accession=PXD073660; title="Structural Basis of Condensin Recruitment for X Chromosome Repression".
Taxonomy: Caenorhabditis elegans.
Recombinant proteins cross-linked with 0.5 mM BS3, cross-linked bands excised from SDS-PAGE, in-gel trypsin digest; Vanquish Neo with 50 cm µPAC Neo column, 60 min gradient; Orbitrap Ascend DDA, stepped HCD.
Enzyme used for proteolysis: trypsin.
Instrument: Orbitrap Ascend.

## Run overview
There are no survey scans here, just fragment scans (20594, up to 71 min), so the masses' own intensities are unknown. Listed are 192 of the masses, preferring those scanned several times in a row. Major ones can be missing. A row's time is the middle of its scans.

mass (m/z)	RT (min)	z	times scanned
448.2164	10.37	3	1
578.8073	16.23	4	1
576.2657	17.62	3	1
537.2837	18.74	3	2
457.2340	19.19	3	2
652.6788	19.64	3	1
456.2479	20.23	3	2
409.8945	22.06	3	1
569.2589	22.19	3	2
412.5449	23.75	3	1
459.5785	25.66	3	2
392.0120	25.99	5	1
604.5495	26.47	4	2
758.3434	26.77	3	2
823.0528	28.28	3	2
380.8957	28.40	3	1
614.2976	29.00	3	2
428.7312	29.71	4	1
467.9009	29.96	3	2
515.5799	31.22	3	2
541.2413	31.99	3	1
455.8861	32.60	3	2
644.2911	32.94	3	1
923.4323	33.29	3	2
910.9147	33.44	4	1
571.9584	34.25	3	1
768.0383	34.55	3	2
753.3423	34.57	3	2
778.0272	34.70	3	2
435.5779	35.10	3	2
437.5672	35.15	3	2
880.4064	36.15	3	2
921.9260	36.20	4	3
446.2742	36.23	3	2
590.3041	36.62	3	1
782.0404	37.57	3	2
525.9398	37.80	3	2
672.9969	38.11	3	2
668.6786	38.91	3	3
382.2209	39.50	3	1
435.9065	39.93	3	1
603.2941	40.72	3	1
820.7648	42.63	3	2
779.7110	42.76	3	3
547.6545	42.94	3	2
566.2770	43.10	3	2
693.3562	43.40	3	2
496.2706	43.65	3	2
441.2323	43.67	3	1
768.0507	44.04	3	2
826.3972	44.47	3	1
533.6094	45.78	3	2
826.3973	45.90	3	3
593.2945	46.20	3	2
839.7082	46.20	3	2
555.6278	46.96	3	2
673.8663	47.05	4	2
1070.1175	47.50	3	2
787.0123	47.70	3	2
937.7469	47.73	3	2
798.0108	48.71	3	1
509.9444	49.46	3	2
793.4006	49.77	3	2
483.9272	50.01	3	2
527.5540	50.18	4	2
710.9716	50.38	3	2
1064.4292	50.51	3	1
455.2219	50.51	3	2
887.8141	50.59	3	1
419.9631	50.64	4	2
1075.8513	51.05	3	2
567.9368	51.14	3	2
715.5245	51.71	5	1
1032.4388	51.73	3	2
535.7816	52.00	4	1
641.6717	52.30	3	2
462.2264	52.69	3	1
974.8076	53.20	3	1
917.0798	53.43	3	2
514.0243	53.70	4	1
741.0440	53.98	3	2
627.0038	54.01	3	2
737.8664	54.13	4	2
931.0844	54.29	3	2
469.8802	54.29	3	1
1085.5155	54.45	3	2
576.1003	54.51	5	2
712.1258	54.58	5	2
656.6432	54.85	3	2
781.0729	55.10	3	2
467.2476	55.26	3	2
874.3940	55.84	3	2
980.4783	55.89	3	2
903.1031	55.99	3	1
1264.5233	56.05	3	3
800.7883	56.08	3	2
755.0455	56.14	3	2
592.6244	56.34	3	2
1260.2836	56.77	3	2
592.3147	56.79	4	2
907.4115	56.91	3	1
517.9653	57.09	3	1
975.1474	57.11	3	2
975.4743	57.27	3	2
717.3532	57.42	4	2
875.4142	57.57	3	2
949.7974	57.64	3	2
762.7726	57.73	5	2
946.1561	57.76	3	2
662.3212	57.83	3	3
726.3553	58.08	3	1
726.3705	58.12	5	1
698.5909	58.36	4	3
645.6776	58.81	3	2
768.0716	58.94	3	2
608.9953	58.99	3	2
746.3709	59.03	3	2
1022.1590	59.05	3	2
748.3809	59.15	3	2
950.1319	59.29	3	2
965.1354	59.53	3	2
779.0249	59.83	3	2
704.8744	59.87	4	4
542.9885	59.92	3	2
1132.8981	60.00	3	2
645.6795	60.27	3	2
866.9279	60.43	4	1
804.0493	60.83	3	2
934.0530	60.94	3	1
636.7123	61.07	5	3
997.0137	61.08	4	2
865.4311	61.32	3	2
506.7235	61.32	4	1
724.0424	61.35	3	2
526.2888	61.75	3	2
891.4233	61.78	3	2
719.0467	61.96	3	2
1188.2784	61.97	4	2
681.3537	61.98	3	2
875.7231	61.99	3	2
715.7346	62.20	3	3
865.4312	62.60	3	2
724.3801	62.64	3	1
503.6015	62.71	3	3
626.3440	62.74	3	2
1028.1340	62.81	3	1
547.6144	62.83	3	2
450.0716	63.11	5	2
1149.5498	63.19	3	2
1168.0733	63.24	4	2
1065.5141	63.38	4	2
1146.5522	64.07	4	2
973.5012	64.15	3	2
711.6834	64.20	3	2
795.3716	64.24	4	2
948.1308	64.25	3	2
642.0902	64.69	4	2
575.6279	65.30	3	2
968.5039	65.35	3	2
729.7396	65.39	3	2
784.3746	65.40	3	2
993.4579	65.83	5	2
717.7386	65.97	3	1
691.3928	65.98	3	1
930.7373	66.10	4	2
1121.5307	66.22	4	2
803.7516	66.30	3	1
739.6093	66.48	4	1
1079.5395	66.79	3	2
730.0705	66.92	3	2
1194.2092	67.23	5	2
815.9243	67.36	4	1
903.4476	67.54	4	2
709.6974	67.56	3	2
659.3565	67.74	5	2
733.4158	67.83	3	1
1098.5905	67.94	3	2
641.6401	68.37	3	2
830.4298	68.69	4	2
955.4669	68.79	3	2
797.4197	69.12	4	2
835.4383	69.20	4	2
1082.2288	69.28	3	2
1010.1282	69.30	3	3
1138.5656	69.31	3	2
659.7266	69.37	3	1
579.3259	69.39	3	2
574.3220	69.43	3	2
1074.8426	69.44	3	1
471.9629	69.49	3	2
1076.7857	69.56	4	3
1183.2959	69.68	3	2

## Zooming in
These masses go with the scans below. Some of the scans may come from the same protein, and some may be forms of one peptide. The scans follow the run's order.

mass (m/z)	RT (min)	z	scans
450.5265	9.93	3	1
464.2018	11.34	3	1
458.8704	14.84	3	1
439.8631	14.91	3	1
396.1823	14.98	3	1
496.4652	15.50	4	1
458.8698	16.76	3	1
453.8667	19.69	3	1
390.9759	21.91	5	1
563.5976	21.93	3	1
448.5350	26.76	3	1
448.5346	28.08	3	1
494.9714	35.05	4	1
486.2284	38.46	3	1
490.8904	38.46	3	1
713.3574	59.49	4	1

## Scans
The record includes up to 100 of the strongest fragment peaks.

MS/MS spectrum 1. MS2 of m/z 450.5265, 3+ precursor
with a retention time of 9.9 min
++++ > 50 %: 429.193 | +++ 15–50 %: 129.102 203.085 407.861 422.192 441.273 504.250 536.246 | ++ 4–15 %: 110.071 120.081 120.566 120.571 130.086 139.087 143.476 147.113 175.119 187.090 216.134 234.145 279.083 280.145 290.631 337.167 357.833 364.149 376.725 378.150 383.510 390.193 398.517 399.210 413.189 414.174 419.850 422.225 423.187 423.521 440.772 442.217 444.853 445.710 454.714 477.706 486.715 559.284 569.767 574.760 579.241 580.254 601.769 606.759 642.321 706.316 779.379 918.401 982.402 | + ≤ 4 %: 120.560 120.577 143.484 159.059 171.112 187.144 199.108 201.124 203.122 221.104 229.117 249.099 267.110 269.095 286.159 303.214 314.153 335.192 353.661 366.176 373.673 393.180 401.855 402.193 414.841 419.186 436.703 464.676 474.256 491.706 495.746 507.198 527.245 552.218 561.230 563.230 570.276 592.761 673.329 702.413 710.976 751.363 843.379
Top hit: M[Oxidation]MVEHM[Oxidation]HSTSK
Probability: 95%
Lower-ranked matches: MM[Oxidation]VEHM[Oxidation]HSTSK - 5%
The site of the modification is ambiguous.
Source protein: Condensin complex subunit 1 (dpy-28, Q9U2M1)
Annotation, taking the likeliest candidate: {"immonium H": 110.071, "y1-H2O": 129.102, "y1-NH3": 130.086, "y1": 147.113, "y2-H2O": 216.134, "y2": 234.145, "b2": 279.083, "y5(2+)": 280.145, "b3-CH4SO": 314.153, "y3": 335.192, "y6(2+)": 353.661, "y9(3+)": 357.833, "VEH internal": 366.176, "b3": 378.150, "y7-CH4SO(2+)": 390.193, "y7-H2O(2+)": 413.189, "y7(2+)": 422.192, "y4": 422.225, "precursor-CH4SO(3+)": 429.193, "precursor-NH3(3+)": 444.853, "y8-CH4SO(2+)": 454.714, "b7(2+)": 464.676, "y8-H2O(2+)": 477.706, "y8(2+)": 486.715, "y9-CH4SO(2+)": 504.250, "b4": 507.198, "y9-H2O(2+)": 527.245, "y9(2+)": 536.246, "y5": 559.284, "y10-CH4SO(2+)": 569.767, "b5-CH4SO": 580.254, "y10-H2O(2+)": 592.761, "y10(2+)": 601.769, "y6-CH4SO": 642.321, "y6": 706.316, "y7-CH4SO": 779.379, "y7": 843.379}

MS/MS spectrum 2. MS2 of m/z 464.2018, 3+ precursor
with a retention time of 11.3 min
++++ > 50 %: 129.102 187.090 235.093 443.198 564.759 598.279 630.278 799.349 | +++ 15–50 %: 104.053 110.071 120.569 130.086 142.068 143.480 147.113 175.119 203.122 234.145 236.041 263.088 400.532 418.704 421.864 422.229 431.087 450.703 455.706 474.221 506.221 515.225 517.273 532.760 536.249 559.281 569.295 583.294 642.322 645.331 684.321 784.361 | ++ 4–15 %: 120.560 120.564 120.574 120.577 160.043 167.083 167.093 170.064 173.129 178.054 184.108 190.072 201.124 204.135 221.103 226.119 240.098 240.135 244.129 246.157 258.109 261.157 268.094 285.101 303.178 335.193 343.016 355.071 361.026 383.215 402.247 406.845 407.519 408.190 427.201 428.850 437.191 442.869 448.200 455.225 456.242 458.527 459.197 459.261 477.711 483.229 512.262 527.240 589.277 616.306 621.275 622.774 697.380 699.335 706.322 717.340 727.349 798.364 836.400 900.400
Against scan 1, this peptide measures about 41.03 Da heavier. Shared peaks include that scan's y1, y2, y3, y4, y5 and y6.
Top hit: MMVEH[Carbamidomethyl]M[Oxidation]HSTSK
Probability: 85%
Lower-ranked matches: none close
Source protein: Condensin complex subunit 1 (dpy-28, Q9U2M1)
Annotation: {"immonium M": 104.053, "immonium H": 110.071, "y1-H2O": 129.102, "y1-NH3": 130.086, "y1": 147.113, "y2": 234.145, "a2": 235.093, "b2": 263.088, "y3": 335.193, "y7-CH4SO(2+)": 418.704, "y4": 422.229, "precursor-CH4SO(3+)": 442.869, "y7(2+)": 450.703, "precursor-NH3(3+)": 458.527, "y8-CH4SO(2+)": 483.229, "y8-H2O(2+)": 506.221, "y8(2+)": 515.225, "y9-CH4SO(2+)": 532.760, "y5": 559.281, "y9(2+)": 564.759, "y10-CH4SO(2+)": 598.279, "y10-H2O(2+)": 621.275, "y10(2+)": 630.278, "y6-CH4SO": 642.322, "y6": 706.322, "y7-CH4SO": 836.400, "y7": 900.400}

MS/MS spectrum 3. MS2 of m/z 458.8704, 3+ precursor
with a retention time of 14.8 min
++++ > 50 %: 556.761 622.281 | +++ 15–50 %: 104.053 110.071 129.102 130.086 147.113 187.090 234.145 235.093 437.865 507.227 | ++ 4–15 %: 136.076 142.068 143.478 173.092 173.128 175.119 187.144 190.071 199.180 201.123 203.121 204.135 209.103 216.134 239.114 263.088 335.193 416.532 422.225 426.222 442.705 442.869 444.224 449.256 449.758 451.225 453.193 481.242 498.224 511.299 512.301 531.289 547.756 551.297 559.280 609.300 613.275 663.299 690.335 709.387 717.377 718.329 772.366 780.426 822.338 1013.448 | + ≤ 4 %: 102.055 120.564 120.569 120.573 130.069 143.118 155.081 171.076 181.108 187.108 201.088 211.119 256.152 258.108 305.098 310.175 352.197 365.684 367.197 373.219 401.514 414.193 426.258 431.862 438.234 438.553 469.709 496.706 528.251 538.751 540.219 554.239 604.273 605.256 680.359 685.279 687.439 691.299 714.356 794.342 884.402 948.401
Relative to scan 2, the neutral mass is about 15.99 Da lighter. The peaks in common include that scan's b2, y1, y2, y3, y4 and y5. Moved by the same mass, divided by the ion's charge: scan 2's y7 to 884.402, y7(2+) to 442.705, y8(2+) to 507.227, y9(2+) to 556.761, y10(2+) to 622.281.
Top hit: MMVEH[Carbamidomethyl]MHSTSK
Probability: 85%
Lower-ranked matches: none close
Source protein: Condensin complex subunit 1 (dpy-28, Q9U2M1)
Annotation: {"immonium E": 102.055, "immonium M": 104.053, "immonium H": 110.071, "y1-H2O": 129.102, "y1-NH3": 130.086, "y1": 147.113, "y2-H2O": 216.134, "y2": 234.145, "a2": 235.093, "b2": 263.088, "y3": 335.193, "y4": 422.225, "y7(2+)": 442.705, "precursor-NH3(3+)": 453.193, "y8-H2O(2+)": 498.224, "y8(2+)": 507.227, "y9-H2O(2+)": 547.756, "MVEH[Carbamidomethyl] internal": 554.239, "y9(2+)": 556.761, "y5": 559.280, "y10-H2O(2+)": 613.275, "y10(2+)": 622.281, "b5": 685.279, "y7": 884.402, "y8": 1013.448}

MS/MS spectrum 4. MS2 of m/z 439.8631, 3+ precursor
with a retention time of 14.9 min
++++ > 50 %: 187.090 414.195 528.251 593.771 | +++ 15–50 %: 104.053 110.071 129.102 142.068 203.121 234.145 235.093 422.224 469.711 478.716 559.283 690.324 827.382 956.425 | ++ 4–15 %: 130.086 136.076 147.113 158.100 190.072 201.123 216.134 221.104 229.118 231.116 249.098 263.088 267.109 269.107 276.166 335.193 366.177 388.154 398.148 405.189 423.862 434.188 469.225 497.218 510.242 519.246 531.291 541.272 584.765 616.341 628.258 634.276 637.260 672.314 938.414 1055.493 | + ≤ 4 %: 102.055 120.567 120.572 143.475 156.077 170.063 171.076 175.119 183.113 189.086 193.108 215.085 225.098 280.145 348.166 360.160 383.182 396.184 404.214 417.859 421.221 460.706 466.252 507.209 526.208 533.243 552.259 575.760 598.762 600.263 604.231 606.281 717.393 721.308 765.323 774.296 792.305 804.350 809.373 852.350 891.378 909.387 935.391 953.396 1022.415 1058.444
Compared with scan 3, the neutral mass is about 57.02 Da lighter. The peaks in common include scan 3's b2, y1, y2, y3, y4 and y5. Shifted by that mass, divided by the ion's charge: that scan's b5 to 628.258, y7 to 827.382, y7(2+) to 414.195, y8 to 956.425, y8(2+) to 478.716.
Top hit: MMVEHMHSTSK
Probability: 99%
Lower-ranked matches: none close
Source protein: Condensin complex subunit 1 (dpy-28, Q9U2M1)
Annotation: {"immonium E": 102.055, "immonium M": 104.053, "immonium H": 110.071, "y1-H2O": 129.102, "y1-NH3": 130.086, "y1": 147.113, "ST-H2O internal": 171.076, "ST internal": 189.086, "VE-CO internal": 201.123, "MV-CO internal": 203.121, "y2-H2O": 216.134, "HS internal": 225.098, "VE internal": 229.118, "MV internal": 231.116, "y2": 234.145, "a2": 235.093, "EH-H2O internal": 249.098, "b2": 263.088, "EH internal": 267.109, "HM internal": 269.107, "y5(2+)": 280.145, "y3": 335.193, "VEH-H2O internal": 348.166, "MVE internal": 360.160, "VEH internal": 366.177, "y10(3+)": 396.184, "EHM internal": 398.148, "y4-H2O": 404.214, "y7-H2O(2+)": 405.189, "y7(2+)": 414.195, "y4": 422.224, "precursor-NH3(3+)": 434.188, "y8-H2O(2+)": 469.711, "y8(2+)": 478.716, "MVEH internal": 497.218, "y9-H2O(2+)": 519.246, "y9(2+)": 528.251, "y5-H2O": 541.272, "y5": 559.283, "y10-H2O(2+)": 584.765, "y10(2+)": 593.771, "a5": 600.263, "b5": 628.258, "y6-H2O": 672.314, "y6": 690.324, "y7-H2O": 809.373, "y7": 827.382, "y8-H2O": 938.414, "y8": 956.425, "y9": 1055.493}

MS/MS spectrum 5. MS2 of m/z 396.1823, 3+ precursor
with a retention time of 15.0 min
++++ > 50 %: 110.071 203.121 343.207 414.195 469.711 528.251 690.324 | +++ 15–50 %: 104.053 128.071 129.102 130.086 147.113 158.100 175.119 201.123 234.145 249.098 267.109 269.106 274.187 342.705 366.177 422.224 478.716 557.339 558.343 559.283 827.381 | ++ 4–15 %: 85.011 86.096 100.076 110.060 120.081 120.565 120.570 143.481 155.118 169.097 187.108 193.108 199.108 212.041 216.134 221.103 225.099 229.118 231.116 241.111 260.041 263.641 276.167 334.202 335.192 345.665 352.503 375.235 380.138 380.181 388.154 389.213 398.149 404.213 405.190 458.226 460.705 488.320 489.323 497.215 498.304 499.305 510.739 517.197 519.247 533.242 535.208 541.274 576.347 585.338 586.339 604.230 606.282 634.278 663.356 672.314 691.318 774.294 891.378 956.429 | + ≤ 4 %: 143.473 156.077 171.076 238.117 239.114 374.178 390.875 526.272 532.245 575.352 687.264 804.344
Relative to scan 4, the neutral mass is about 131.04 Da lighter. Shared peaks include scan 4's y4, y5, y6, y7, y7(2+), y8, y8(2+) and y9(2+). Moved by the same mass, divided by the ion's charge: that scan's b5 to 497.215 (b4 here), y10(3+) to 352.503 (y9(3+) here).
Top hit: MVEHMHSTSK
Probability: 99%
Lower-ranked matches: none close
Source protein: Condensin complex subunit 1 (dpy-28, Q9U2M1)
Annotation: {"immonium M": 104.053, "immonium H": 110.071, "y1-H2O": 129.102, "y1-NH3": 130.086, "y1": 147.113, "VE-CO internal": 201.123, "a2": 203.121, "y2-H2O": 216.134, "HS internal": 225.099, "VE internal": 229.118, "b2": 231.116, "y2": 234.145, "EH-CO internal": 239.114, "HM-CO internal": 241.111, "EH-H2O internal": 249.098, "EH internal": 267.109, "HM internal": 269.106, "y3": 335.192, "y6(2+)": 345.665, "y9(3+)": 352.503, "VEH internal": 366.177, "EHM-H2O internal": 380.138, "EHM internal": 398.149, "y4-H2O": 404.213, "y7-H2O(2+)": 405.190, "y7(2+)": 414.195, "y4": 422.224, "y8-H2O(2+)": 469.711, "y8(2+)": 478.716, "b4": 497.215, "y9-H2O(2+)": 519.247, "y9(2+)": 528.251, "EHMH internal": 535.208, "y5-H2O": 541.274, "y5": 559.283, "y6-H2O": 672.314, "y6": 690.324, "y7": 827.381, "y8": 956.429}

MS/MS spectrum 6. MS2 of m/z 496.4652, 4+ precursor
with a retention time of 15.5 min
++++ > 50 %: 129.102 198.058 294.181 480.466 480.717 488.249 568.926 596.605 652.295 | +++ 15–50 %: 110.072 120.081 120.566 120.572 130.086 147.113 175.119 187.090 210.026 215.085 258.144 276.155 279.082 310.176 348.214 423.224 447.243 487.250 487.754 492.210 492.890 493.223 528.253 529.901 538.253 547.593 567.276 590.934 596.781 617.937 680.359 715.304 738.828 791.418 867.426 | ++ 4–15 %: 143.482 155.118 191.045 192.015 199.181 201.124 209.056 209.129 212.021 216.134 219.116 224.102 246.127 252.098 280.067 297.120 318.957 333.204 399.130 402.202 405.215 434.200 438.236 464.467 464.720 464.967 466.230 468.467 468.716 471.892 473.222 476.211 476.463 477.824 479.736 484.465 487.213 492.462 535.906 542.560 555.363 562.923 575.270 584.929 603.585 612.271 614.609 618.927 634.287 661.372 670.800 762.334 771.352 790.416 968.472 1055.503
Against scan 1, this peptide measures about 633.27 Da heavier. The peaks in common include that scan's b2 and y1. Shifted by that mass, divided by the ion's charge: that scan's y2 to 867.426 (y7 here), y3 to 968.472 (y8 here), y4 to 1055.503 (y9 here), y5(2+) to 596.781 (y10(2+) here), y7(2+) to 738.828 (y12(2+) here).
Top hit: M[Oxidation]MVEHM[Oxidation]HSTSKNDEFK
Probability: 55%
Lower-ranked matches: MM[Oxidation]VEHM[Oxidation]HSTSKNDEFK - 40%
The site of the modification is ambiguous.
Source protein: Condensin complex subunit 1 (dpy-28, Q9U2M1)
Annotation, taking the likeliest candidate: {"immonium H": 110.072, "immonium F": 120.081, "y1-H2O": 129.102, "y1-NH3": 130.086, "y1": 147.113, "b2-CH4SO": 215.085, "b2": 279.082, "y2": 294.181, "y3-H2O": 405.215, "y3": 423.224, "precursor-CH4SO(4+)": 480.466, "precursor-CH4SO(4+) M+1": 480.717, "KNDE internal": 487.213, "precursor-NH3(4+)": 492.210, "precursor-NH3(4+) M+1": 492.462, "y12(3+)": 492.890, "y12(3+) M+1": 493.223, "y9(2+)": 528.253, "y13(3+)": 535.906, "y4": 538.253, "y14(3+)": 568.926, "y10(2+)": 596.781, "y5-H2O": 634.287, "y5": 652.295, "y12(2+)": 738.828, "y7": 867.426, "y8": 968.472, "y9": 1055.503}

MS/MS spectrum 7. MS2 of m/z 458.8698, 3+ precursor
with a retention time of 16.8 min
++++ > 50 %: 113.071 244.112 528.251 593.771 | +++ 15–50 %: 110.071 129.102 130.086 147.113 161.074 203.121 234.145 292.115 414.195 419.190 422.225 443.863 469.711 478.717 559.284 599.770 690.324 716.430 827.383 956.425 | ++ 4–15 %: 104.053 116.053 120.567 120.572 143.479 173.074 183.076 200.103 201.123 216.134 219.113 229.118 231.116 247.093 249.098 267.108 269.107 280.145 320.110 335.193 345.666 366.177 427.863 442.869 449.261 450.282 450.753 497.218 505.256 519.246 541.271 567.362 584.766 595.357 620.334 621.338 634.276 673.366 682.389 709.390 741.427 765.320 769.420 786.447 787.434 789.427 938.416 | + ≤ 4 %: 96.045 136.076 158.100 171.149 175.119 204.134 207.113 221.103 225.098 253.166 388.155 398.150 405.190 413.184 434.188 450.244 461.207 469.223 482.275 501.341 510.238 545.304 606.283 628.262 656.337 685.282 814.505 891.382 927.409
The same precursor as scan 3, but 2 min later. A modification may sit on another residue here, which would move the fragments between the two sites. Recurring here: scan 3's b5, y1, y2, y3, y4 and y5.
Top hit: [Carbamidomethyl]-MMVEHMHSTSK
Probability: 80%
Lower-ranked matches: M[Carbamidomethyl]MVEHMHSTSK - 10%
The site of the modification is ambiguous.
Source protein: Condensin complex subunit 1 (dpy-28, Q9U2M1)
Annotation, taking the likeliest candidate: {"immonium M": 104.053, "immonium H": 110.071, "y1-H2O": 129.102, "y1-NH3": 130.086, "y1": 147.113, "a1": 161.074, "VE-CO internal": 201.123, "MV-CO internal": 203.121, "y2-H2O": 216.134, "HS internal": 225.098, "VE internal": 229.118, "MV internal": 231.116, "y2": 234.145, "EH-H2O internal": 249.098, "EH internal": 267.108, "HM internal": 269.107, "y5(2+)": 280.145, "a2": 292.115, "b2": 320.110, "y3": 335.193, "y6(2+)": 345.666, "VEH internal": 366.177, "EHM internal": 398.150, "y7(2+)": 414.195, "y4": 422.225, "y8-H2O(2+)": 469.711, "y8(2+)": 478.717, "MVEH internal": 497.218, "y9-H2O(2+)": 519.246, "y9(2+)": 528.251, "y5-H2O": 541.271, "y5": 559.284, "y10-H2O(2+)": 584.766, "y10(2+)": 593.771, "b5": 685.282, "y6": 690.324, "y7": 827.383, "y8-H2O": 938.416, "y8": 956.425}

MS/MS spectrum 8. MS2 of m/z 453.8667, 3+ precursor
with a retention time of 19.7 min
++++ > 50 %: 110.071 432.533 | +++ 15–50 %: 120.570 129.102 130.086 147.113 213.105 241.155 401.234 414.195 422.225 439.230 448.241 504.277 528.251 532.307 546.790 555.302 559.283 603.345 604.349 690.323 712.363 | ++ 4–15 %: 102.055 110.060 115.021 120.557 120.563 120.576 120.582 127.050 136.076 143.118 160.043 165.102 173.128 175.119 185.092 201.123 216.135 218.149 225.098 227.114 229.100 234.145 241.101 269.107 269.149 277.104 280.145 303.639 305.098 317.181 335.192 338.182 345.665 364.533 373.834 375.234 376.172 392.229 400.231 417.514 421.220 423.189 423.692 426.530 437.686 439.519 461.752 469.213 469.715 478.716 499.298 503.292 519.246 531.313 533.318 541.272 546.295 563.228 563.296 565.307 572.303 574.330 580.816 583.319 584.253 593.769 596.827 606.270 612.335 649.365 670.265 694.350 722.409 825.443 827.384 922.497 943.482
Compared with scan 1, this peptide measures about 10.02 Da heavier. Recurring here: that scan's y1, y2, y3, y4, y5 and y5(2+).
Top hit: [Delta:H(2)C(2)]-M[Oxidation]MVEHMHSTSK
Probability: 80%
Lower-ranked matches: [Delta:H(2)C(2)]-MM[Oxidation]VEHMHSTSK - 5%
The site of the modification is ambiguous.
Source protein: Condensin complex subunit 1 (dpy-28, Q9U2M1)
Annotation, taking the likeliest candidate: {"immonium E": 102.055, "immonium H": 110.071, "y1-H2O": 129.102, "y1-NH3": 130.086, "y1": 147.113, "y2-H2O": 216.135, "y2": 234.145, "b2-CH4SO": 241.101, "a2": 277.104, "y5(2+)": 280.145, "b2": 305.098, "y3-H2O": 317.181, "y3": 335.192, "y6(2+)": 345.665, "a3": 376.172, "y7(2+)": 414.195, "y4": 422.225, "precursor-CH4SO(3+)": 432.533, "b4-CH4SO": 469.213, "y8-H2O(2+)": 469.715, "y8(2+)": 478.716, "y9-H2O(2+)": 519.246, "y9(2+)": 528.251, "y5-H2O": 541.272, "y5": 559.283, "y10(2+)": 593.769, "b5-CH4SO": 606.270, "b5": 670.265, "y6": 690.323, "y7": 827.384}

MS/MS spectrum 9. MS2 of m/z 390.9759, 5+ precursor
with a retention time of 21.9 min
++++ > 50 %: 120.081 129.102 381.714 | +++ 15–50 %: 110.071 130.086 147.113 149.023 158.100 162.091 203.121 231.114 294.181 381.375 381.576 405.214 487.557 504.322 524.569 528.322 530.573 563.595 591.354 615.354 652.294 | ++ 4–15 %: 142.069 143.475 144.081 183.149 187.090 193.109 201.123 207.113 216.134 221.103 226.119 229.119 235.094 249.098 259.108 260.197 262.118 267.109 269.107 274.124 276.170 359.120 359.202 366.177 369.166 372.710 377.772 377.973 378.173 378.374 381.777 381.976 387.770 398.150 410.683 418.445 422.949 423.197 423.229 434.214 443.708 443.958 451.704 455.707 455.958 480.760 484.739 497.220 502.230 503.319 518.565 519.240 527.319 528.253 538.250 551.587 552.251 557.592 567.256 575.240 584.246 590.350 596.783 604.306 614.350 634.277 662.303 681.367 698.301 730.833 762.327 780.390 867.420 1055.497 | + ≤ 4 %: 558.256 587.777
Compared with scan 4, this peptide measures about 633.28 Da heavier. Shared peaks include that scan's y1. Shifted by that mass, divided by the ion's charge: that scan's y2 to 867.420 (y7 here), y4 to 1055.497 (y9 here), y5(2+) to 596.783 (y10(2+) here), y7(2+) to 730.833 (y12(2+) here).
Top hit: MMVEHMHSTSKNDEFK
Probability: 99%
Lower-ranked matches: none close
Source protein: Condensin complex subunit 1 (dpy-28, Q9U2M1)
Annotation: {"immonium H": 110.071, "immonium F": 120.081, "y1-H2O": 129.102, "y1-NH3": 130.086, "y1": 147.113, "a2": 235.094, "y2-H2O": 276.170, "y2": 294.181, "NDE internal": 359.120, "VEH internal": 366.177, "EHM internal": 398.150, "y3-H2O": 405.214, "y7(2+)": 434.214, "y8(2+)": 484.739, "y12(3+)": 487.557, "MVEH internal": 497.220, "y9(2+)": 528.253, "y13(3+)": 530.573, "y4": 538.250, "y14(3+)": 563.595, "y10-H2O(2+)": 587.777, "y10(2+)": 596.783, "y5-H2O": 634.277, "y5": 652.294, "y11(2+)": 662.303, "b12-H2O(2+)": 698.301, "y12(2+)": 730.833, "y6": 780.390, "y7": 867.420, "y9": 1055.497}

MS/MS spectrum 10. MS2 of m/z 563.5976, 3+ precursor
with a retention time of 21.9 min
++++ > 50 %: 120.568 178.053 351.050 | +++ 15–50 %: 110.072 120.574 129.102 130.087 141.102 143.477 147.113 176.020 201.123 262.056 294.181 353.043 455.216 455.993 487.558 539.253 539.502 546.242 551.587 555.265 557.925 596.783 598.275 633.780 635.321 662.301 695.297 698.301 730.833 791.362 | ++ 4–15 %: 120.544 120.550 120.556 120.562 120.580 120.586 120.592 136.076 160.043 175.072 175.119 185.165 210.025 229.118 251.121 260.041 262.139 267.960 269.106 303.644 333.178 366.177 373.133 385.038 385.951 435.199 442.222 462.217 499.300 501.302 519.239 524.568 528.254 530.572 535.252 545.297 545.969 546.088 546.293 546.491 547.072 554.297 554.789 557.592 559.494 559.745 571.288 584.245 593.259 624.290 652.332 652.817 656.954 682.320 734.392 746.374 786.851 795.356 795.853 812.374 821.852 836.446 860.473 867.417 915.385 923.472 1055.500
Against scan 9, this peptide measures about 262.07 Da lighter. Recurring here: scan 9's y7, y9, y9(2+), y10(2+), y11(2+), y12(2+), y12(3+) and y13(3+).
Top hit: VEHMHSTSKNDEFK
Probability: 99%
Lower-ranked matches: none close
Source protein: Condensin complex subunit 1 (dpy-28, Q9U2M1)
Annotation: {"immonium H": 110.072, "y1-H2O": 129.102, "y1-NH3": 130.087, "y1": 147.113, "a2": 201.123, "b2": 229.118, "y2": 294.181, "b3": 366.177, "y12(3+)": 487.558, "y9(2+)": 528.254, "y13(3+)": 530.572, "precursor-H2O(3+)": 557.592, "precursor-H2O(3+) M+1": 557.925, "y10(2+)": 596.783, "b11(2+)": 633.780, "y11(2+)": 662.301, "b12(2+)": 698.301, "y12(2+)": 730.833, "y13(2+)": 795.356, "y13(2+) M+1": 795.853, "y7": 867.417, "y9": 1055.500}

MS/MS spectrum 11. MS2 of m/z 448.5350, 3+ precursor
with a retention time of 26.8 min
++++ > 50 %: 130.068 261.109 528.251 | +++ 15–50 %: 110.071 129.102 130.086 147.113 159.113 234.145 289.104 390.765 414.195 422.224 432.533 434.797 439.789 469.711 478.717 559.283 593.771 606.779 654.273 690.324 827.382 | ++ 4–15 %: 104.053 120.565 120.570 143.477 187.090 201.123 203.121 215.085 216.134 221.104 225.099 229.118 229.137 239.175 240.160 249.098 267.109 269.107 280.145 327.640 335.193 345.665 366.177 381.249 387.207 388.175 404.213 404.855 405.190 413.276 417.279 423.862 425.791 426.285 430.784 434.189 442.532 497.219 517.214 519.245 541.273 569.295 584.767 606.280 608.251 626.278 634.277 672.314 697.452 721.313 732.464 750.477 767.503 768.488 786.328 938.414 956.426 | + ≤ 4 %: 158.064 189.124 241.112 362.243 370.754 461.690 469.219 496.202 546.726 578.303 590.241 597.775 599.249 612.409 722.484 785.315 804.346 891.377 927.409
Compared with scan 4, this peptide measures about 26.02 Da heavier. Recurring here: that scan's y5(2+), y6, y7, y7(2+), y8, y8(2+), y9(2+) and y10(2+). Shifted by that mass: that scan's b2 to 289.104, b5 to 654.273.
Top hit: [Delta:H(2)C(2)]-MMVEHMHSTSK
Probability: 85%
Lower-ranked matches: none close
Source protein: Condensin complex subunit 1 (dpy-28, Q9U2M1)
Annotation: {"immonium M": 104.053, "immonium H": 110.071, "y1-H2O": 129.102, "a1": 130.068, "y1-NH3": 130.086, "y1": 147.113, "b1": 158.064, "VE-CO internal": 201.123, "y2-H2O": 216.134, "HS internal": 225.099, "VE internal": 229.118, "y2": 234.145, "HM-CO internal": 241.112, "EH-H2O internal": 249.098, "a2": 261.109, "EH internal": 267.109, "HM internal": 269.107, "y5(2+)": 280.145, "b2": 289.104, "b5(2+)": 327.640, "y3": 335.193, "y6(2+)": 345.665, "VEH internal": 366.177, "b3": 388.175, "y4-H2O": 404.213, "y7-H2O(2+)": 405.190, "y7(2+)": 414.195, "y4": 422.224, "precursor-H2O(3+)": 442.532, "b7(2+)": 461.690, "y8-H2O(2+)": 469.711, "y8(2+)": 478.717, "b8-H2O(2+)": 496.202, "MVEH internal": 497.219, "b4": 517.214, "y9-H2O(2+)": 519.245, "y9(2+)": 528.251, "y5-H2O": 541.273, "b9-H2O(2+)": 546.726, "y5": 559.283, "y10-H2O(2+)": 584.767, "b10-H2O(2+)": 590.241, "y10(2+)": 593.771, "b10(2+)": 599.249, "a5": 626.278, "b5": 654.273, "y6-H2O": 672.314, "y6": 690.324, "b6": 785.315, "y7": 827.382, "y8-H2O": 938.414, "y8": 956.426}

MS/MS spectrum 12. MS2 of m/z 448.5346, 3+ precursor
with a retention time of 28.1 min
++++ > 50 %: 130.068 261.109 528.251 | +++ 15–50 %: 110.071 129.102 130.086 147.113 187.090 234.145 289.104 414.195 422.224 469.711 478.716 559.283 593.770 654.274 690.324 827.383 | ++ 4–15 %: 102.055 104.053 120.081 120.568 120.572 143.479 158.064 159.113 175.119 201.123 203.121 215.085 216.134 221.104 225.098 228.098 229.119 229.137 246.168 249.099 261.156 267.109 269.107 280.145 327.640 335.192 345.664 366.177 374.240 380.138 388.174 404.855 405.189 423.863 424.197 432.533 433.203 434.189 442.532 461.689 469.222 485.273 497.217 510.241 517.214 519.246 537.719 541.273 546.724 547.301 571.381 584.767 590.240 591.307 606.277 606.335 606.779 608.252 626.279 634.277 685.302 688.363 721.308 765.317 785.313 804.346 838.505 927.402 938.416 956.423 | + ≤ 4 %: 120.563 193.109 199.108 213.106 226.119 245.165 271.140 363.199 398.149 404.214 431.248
The same precursor as scan 11. The peaks in common include scan 11's y6, y6(2+), y7, y7(2+), y8, y8(2+), y9(2+) and y10(2+).
Top hit: [Delta:H(2)C(2)]-MMVEHMHSTSK
Probability: 85%
Lower-ranked matches: none close
Source protein: Condensin complex subunit 1 (dpy-28, Q9U2M1)
Annotation: {"immonium E": 102.055, "immonium M": 104.053, "immonium H": 110.071, "y1-H2O": 129.102, "a1": 130.068, "y1-NH3": 130.086, "y1": 147.113, "b1": 158.064, "VE-CO internal": 201.123, "y2-H2O": 216.134, "HS internal": 225.098, "VE internal": 229.119, "y2": 234.145, "EH-H2O internal": 249.099, "a2": 261.109, "EH internal": 267.109, "HM internal": 269.107, "y5-H2O(2+)": 271.140, "y5(2+)": 280.145, "b2": 289.104, "b5(2+)": 327.640, "y3": 335.192, "y6(2+)": 345.664, "VEH internal": 366.177, "EHM-H2O internal": 380.138, "b3": 388.174, "EHM internal": 398.149, "y4-H2O": 404.214, "y7-H2O(2+)": 405.189, "y7(2+)": 414.195, "y4": 422.224, "precursor-H2O(3+)": 442.532, "b7(2+)": 461.689, "y8-H2O(2+)": 469.711, "y8(2+)": 478.716, "MVEH internal": 497.217, "b4": 517.214, "y9-H2O(2+)": 519.246, "y9(2+)": 528.251, "y5-H2O": 541.273, "b9-H2O(2+)": 546.724, "y5": 559.283, "y10-H2O(2+)": 584.767, "b10-H2O(2+)": 590.240, "y10(2+)": 593.770, "a5": 626.279, "b5": 654.274, "y6": 690.324, "b6": 785.313, "y7": 827.383, "y8-H2O": 938.416, "y8": 956.423}

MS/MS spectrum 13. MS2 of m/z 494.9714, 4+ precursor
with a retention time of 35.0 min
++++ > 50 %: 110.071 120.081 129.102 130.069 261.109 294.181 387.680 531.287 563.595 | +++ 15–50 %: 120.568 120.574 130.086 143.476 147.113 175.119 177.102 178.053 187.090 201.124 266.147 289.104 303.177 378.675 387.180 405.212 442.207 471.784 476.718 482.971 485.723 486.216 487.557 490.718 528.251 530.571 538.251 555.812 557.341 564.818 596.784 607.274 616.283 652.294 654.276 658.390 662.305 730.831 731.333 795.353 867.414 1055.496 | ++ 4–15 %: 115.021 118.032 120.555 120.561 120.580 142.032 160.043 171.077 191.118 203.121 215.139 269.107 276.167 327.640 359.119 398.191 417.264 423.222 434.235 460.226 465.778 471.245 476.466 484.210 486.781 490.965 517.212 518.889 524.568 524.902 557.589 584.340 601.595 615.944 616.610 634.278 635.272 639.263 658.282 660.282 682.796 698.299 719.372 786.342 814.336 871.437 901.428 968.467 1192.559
Relative to scan 9, this peptide measures about 26.01 Da heavier. Recurring here: that scan's y9, y9(2+), y10(2+), y11(2+), y12(2+), y12(3+), y13(3+) and y14(3+).
Top hit: [Delta:H(2)C(2)]-MMVEHMHSTSKNDEFK
Probability: 80%
Lower-ranked matches: none close
Source protein: Condensin complex subunit 1 (dpy-28, Q9U2M1), if the peptide is right
Annotation: {"immonium H": 110.071, "immonium F": 120.081, "y1-H2O": 129.102, "a1": 130.069, "y1-NH3": 130.086, "y1": 147.113, "a2": 261.109, "HM internal": 269.107, "b2": 289.104, "y2": 294.181, "b5(2+)": 327.640, "NDE internal": 359.119, "y10(3+)": 398.191, "y3-H2O": 405.212, "y3": 423.222, "y12(3+)": 487.557, "precursor-NH3(4+)": 490.718, "precursor-NH3(4+) M+1": 490.965, "b4": 517.212, "b13(3+)": 518.889, "y9(2+)": 528.251, "y13(3+)": 530.571, "y4": 538.251, "y14(3+)": 563.595, "y10(2+)": 596.784, "y15(3+)": 607.274, "y5-H2O": 634.278, "y5-NH3": 635.272, "y5": 652.294, "b5": 654.276, "y11(2+)": 662.305, "y12(2+)": 730.831, "y12(2+) M+1": 731.333, "y13-H2O(2+)": 786.342, "y13(2+)": 795.353, "y7": 867.414, "y8": 968.467, "y9": 1055.496, "y10": 1192.559}

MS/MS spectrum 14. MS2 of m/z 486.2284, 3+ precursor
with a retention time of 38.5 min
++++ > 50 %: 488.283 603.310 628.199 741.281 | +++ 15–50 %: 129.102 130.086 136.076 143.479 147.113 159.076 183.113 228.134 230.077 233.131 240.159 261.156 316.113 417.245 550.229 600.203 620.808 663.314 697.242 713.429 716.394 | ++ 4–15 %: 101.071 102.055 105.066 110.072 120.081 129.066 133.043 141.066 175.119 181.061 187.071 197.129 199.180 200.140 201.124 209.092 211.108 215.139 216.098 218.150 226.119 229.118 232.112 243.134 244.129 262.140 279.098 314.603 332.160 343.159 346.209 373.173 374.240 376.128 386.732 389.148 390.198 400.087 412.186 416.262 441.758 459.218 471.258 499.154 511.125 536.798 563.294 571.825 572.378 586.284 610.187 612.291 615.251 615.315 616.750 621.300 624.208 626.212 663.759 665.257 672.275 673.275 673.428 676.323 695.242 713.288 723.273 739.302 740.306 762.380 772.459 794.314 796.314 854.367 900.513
Top hit: SQC[Carbamidomethyl]VELIDNINK with an aluminium ion in place of three protons (+23.958 Da) (unlocalised)
Probability: 90%
Lower-ranked matches: none close
Source protein: Condensin complex subunit 1 (dpy-28, Q9U2M1)
Annotation: {"immonium Q": 101.071, "y1-H2O": 129.102, "y1-NH3": 130.086, "immonium C(cam)": 133.043, "y1": 147.113, "b2": 216.098, "y2-NH3": 244.129, "y2": 261.156, "IDN internal": 343.159, "y3": 374.240, "b3": 376.128, "y4-NH3": 471.258, "y4": 488.283, "y5-NH3": 586.284, "a5": 600.203, "y5": 603.310, "b5-H2O": 610.187, "y10-H2O(2+)": 612.291, "b5": 628.199, "y11-H2O(2+)": 676.323, "a6": 713.288, "y6": 716.394, "b6-H2O": 723.273, "b6": 741.281, "b7": 854.367}

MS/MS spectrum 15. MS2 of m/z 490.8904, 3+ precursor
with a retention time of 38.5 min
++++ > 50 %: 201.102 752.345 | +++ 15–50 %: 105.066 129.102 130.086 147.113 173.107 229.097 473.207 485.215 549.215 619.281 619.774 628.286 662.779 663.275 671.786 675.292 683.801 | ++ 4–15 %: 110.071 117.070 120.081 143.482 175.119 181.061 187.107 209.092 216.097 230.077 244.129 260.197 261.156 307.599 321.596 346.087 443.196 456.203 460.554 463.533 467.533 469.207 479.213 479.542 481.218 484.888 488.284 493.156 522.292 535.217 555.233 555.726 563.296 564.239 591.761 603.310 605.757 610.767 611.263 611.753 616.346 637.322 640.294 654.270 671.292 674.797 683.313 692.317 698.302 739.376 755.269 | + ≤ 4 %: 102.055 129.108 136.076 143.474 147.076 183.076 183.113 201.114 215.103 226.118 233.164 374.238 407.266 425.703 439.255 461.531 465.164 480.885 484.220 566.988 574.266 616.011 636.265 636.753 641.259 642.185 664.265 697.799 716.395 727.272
Against scan 14, the neutral mass is about 13.99 Da heavier. Recurring here: that scan's b2, y1, y2, y3, y4, y5 and y6. Moved by the same mass: that scan's b5 to 642.185, b6 to 755.269.
Top hit: SQC[Carbamidomethyl]VELIDNINK + a calcium ion in place of two protons (+37.947 Da) (site open)
Probability: 90%
Lower-ranked matches: none close
Source protein: Condensin complex subunit 1 (dpy-28, Q9U2M1)
Annotation: {"y1-H2O": 129.102, "y1-NH3": 130.086, "y1": 147.113, "b2": 216.097, "y2-NH3": 244.129, "y2": 261.156, "y3": 374.238, "precursor-H2O(3+)": 484.888, "precursor-NH3(3+)": 485.215, "y4": 488.284, "y5": 603.310, "y10-H2O(2+)": 619.281, "y10-NH3(2+)": 619.774, "y10(2+)": 628.286, "b5": 642.185, "y11-H2O(2+)": 683.313, "y11-NH3(2+)": 683.801, "y11(2+)": 692.317, "y6": 716.395, "a6": 727.272, "b6": 755.269}

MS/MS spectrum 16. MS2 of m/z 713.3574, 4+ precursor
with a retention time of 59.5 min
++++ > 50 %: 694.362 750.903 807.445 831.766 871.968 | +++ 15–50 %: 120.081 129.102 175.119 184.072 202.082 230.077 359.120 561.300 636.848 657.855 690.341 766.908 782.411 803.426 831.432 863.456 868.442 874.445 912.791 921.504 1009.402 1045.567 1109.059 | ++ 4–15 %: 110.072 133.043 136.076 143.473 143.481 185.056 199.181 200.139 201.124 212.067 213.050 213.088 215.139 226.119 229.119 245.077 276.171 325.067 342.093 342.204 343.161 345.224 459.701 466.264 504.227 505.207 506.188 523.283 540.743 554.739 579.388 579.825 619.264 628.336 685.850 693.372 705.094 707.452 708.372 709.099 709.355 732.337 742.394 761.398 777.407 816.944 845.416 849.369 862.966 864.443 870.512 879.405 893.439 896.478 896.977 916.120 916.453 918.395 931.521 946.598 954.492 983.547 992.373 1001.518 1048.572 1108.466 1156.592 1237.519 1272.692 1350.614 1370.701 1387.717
Top hit: NDEFKSQC[Carbamidomethyl]VELIDNINKIESEGLR
Probability: 99%
Lower-ranked matches: none close
Source protein: Condensin complex subunit 1 (dpy-28, Q9U2M1)
Annotation: {"immonium F": 120.081, "immonium C(cam)": 133.043, "y1": 175.119, "VE-CO internal": 201.124, "a2": 202.082, "b2-H2O": 212.067, "b2-NH3": 213.050, "VE internal": 229.119, "b2": 230.077, "DE internal": 245.077, "FK internal": 276.171, "b3-NH3": 342.093, "VEL internal": 342.204, "IDN internal": 343.161, "y3": 345.224, "b3": 359.120, "y8(2+)": 466.264, "KSQC[Carbamidomethyl] internal": 504.227, "b8(2+)": 505.207, "b4": 506.188, "y9(2+)": 523.283, "b9(2+)": 554.739, "y5": 561.300, "y10(2+)": 579.825, "b10(2+)": 619.264, "y11-NH3(2+)": 628.336, "y11(2+)": 636.848, "y12-NH3(2+)": 685.850, "y6": 690.341, "y12(2+)": 694.362, "precursor-NH3(4+)": 709.099, "precursor-NH3(4+) M+1": 709.355, "y13-NH3(2+)": 742.394, "y13(2+)": 750.903, "y20(3+)": 782.411, "y7": 803.426, "y14(2+)": 807.445, "y21(3+)": 831.432, "y21(3+) M+1": 831.766, "b7": 849.369, "y15-H2O(2+)": 862.966, "y15-NH3(2+)": 863.456, "y15(2+)": 871.968, "y22(3+)": 874.445, "y23(3+)": 912.791, "y16(2+)": 921.504, "y8": 931.521, "b8-NH3": 992.373, "y17(2+)": 1001.518, "b8": 1009.402, "y9": 1045.567, "b9": 1108.466, "y19(2+)": 1109.059, "b10": 1237.519, "y11": 1272.692, "y12-NH3": 1370.701, "y12": 1387.717}

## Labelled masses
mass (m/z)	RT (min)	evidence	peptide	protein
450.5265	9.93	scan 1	M[Oxidation]MVEHM[Oxidation]HSTSK (site uncertain)	dpy-28
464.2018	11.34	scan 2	MMVEH[Carbamidomethyl]M[Oxidation]HSTSK	dpy-28
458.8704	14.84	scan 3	MMVEH[Carbamidomethyl]MHSTSK	dpy-28
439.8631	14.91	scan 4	MMVEHMHSTSK	dpy-28
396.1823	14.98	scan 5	MVEHMHSTSK	dpy-28
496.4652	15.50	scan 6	M[Oxidation]MVEHM[Oxidation]HSTSKNDEFK (site uncertain)	dpy-28
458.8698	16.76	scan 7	[Carbamidomethyl]-MMVEHMHSTSK (site uncertain)	dpy-28
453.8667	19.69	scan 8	[Delta:H(2)C(2)]-M[Oxidation]MVEHMHSTSK (site uncertain)	dpy-28
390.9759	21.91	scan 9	MMVEHMHSTSKNDEFK	dpy-28
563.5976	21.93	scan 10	VEHMHSTSKNDEFK	dpy-28
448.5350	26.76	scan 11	[Delta:H(2)C(2)]-MMVEHMHSTSK	dpy-28
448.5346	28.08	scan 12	[Delta:H(2)C(2)]-MMVEHMHSTSK	dpy-28
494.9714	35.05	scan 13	[Delta:H(2)C(2)]-MMVEHMHSTSKNDEFK (uncertain)	dpy-28, if the peptide is right
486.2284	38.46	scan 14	SQC[Carbamidomethyl]VELIDNINK with an aluminium ion in place of three protons (+23.958 Da); the site is not settled	dpy-28
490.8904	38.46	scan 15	SQC[Carbamidomethyl]VELIDNINK with a calcium ion in place of two protons (+37.947 Da) (unlocalised)	dpy-28
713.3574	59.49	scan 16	NDEFKSQC[Carbamidomethyl]VELIDNINKIESEGLR	dpy-28

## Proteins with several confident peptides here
- Scans 1, 2, 3, 4, 5, 6, 7, 8, 9, 10, 11, 12, 14, 15 and 16: 6 peptides of Condensin complex subunit 1 (dpy-28, Q9U2M1). These scans cover residues 1377-1411 of its 1499 residues. Scan 13 may belong here too.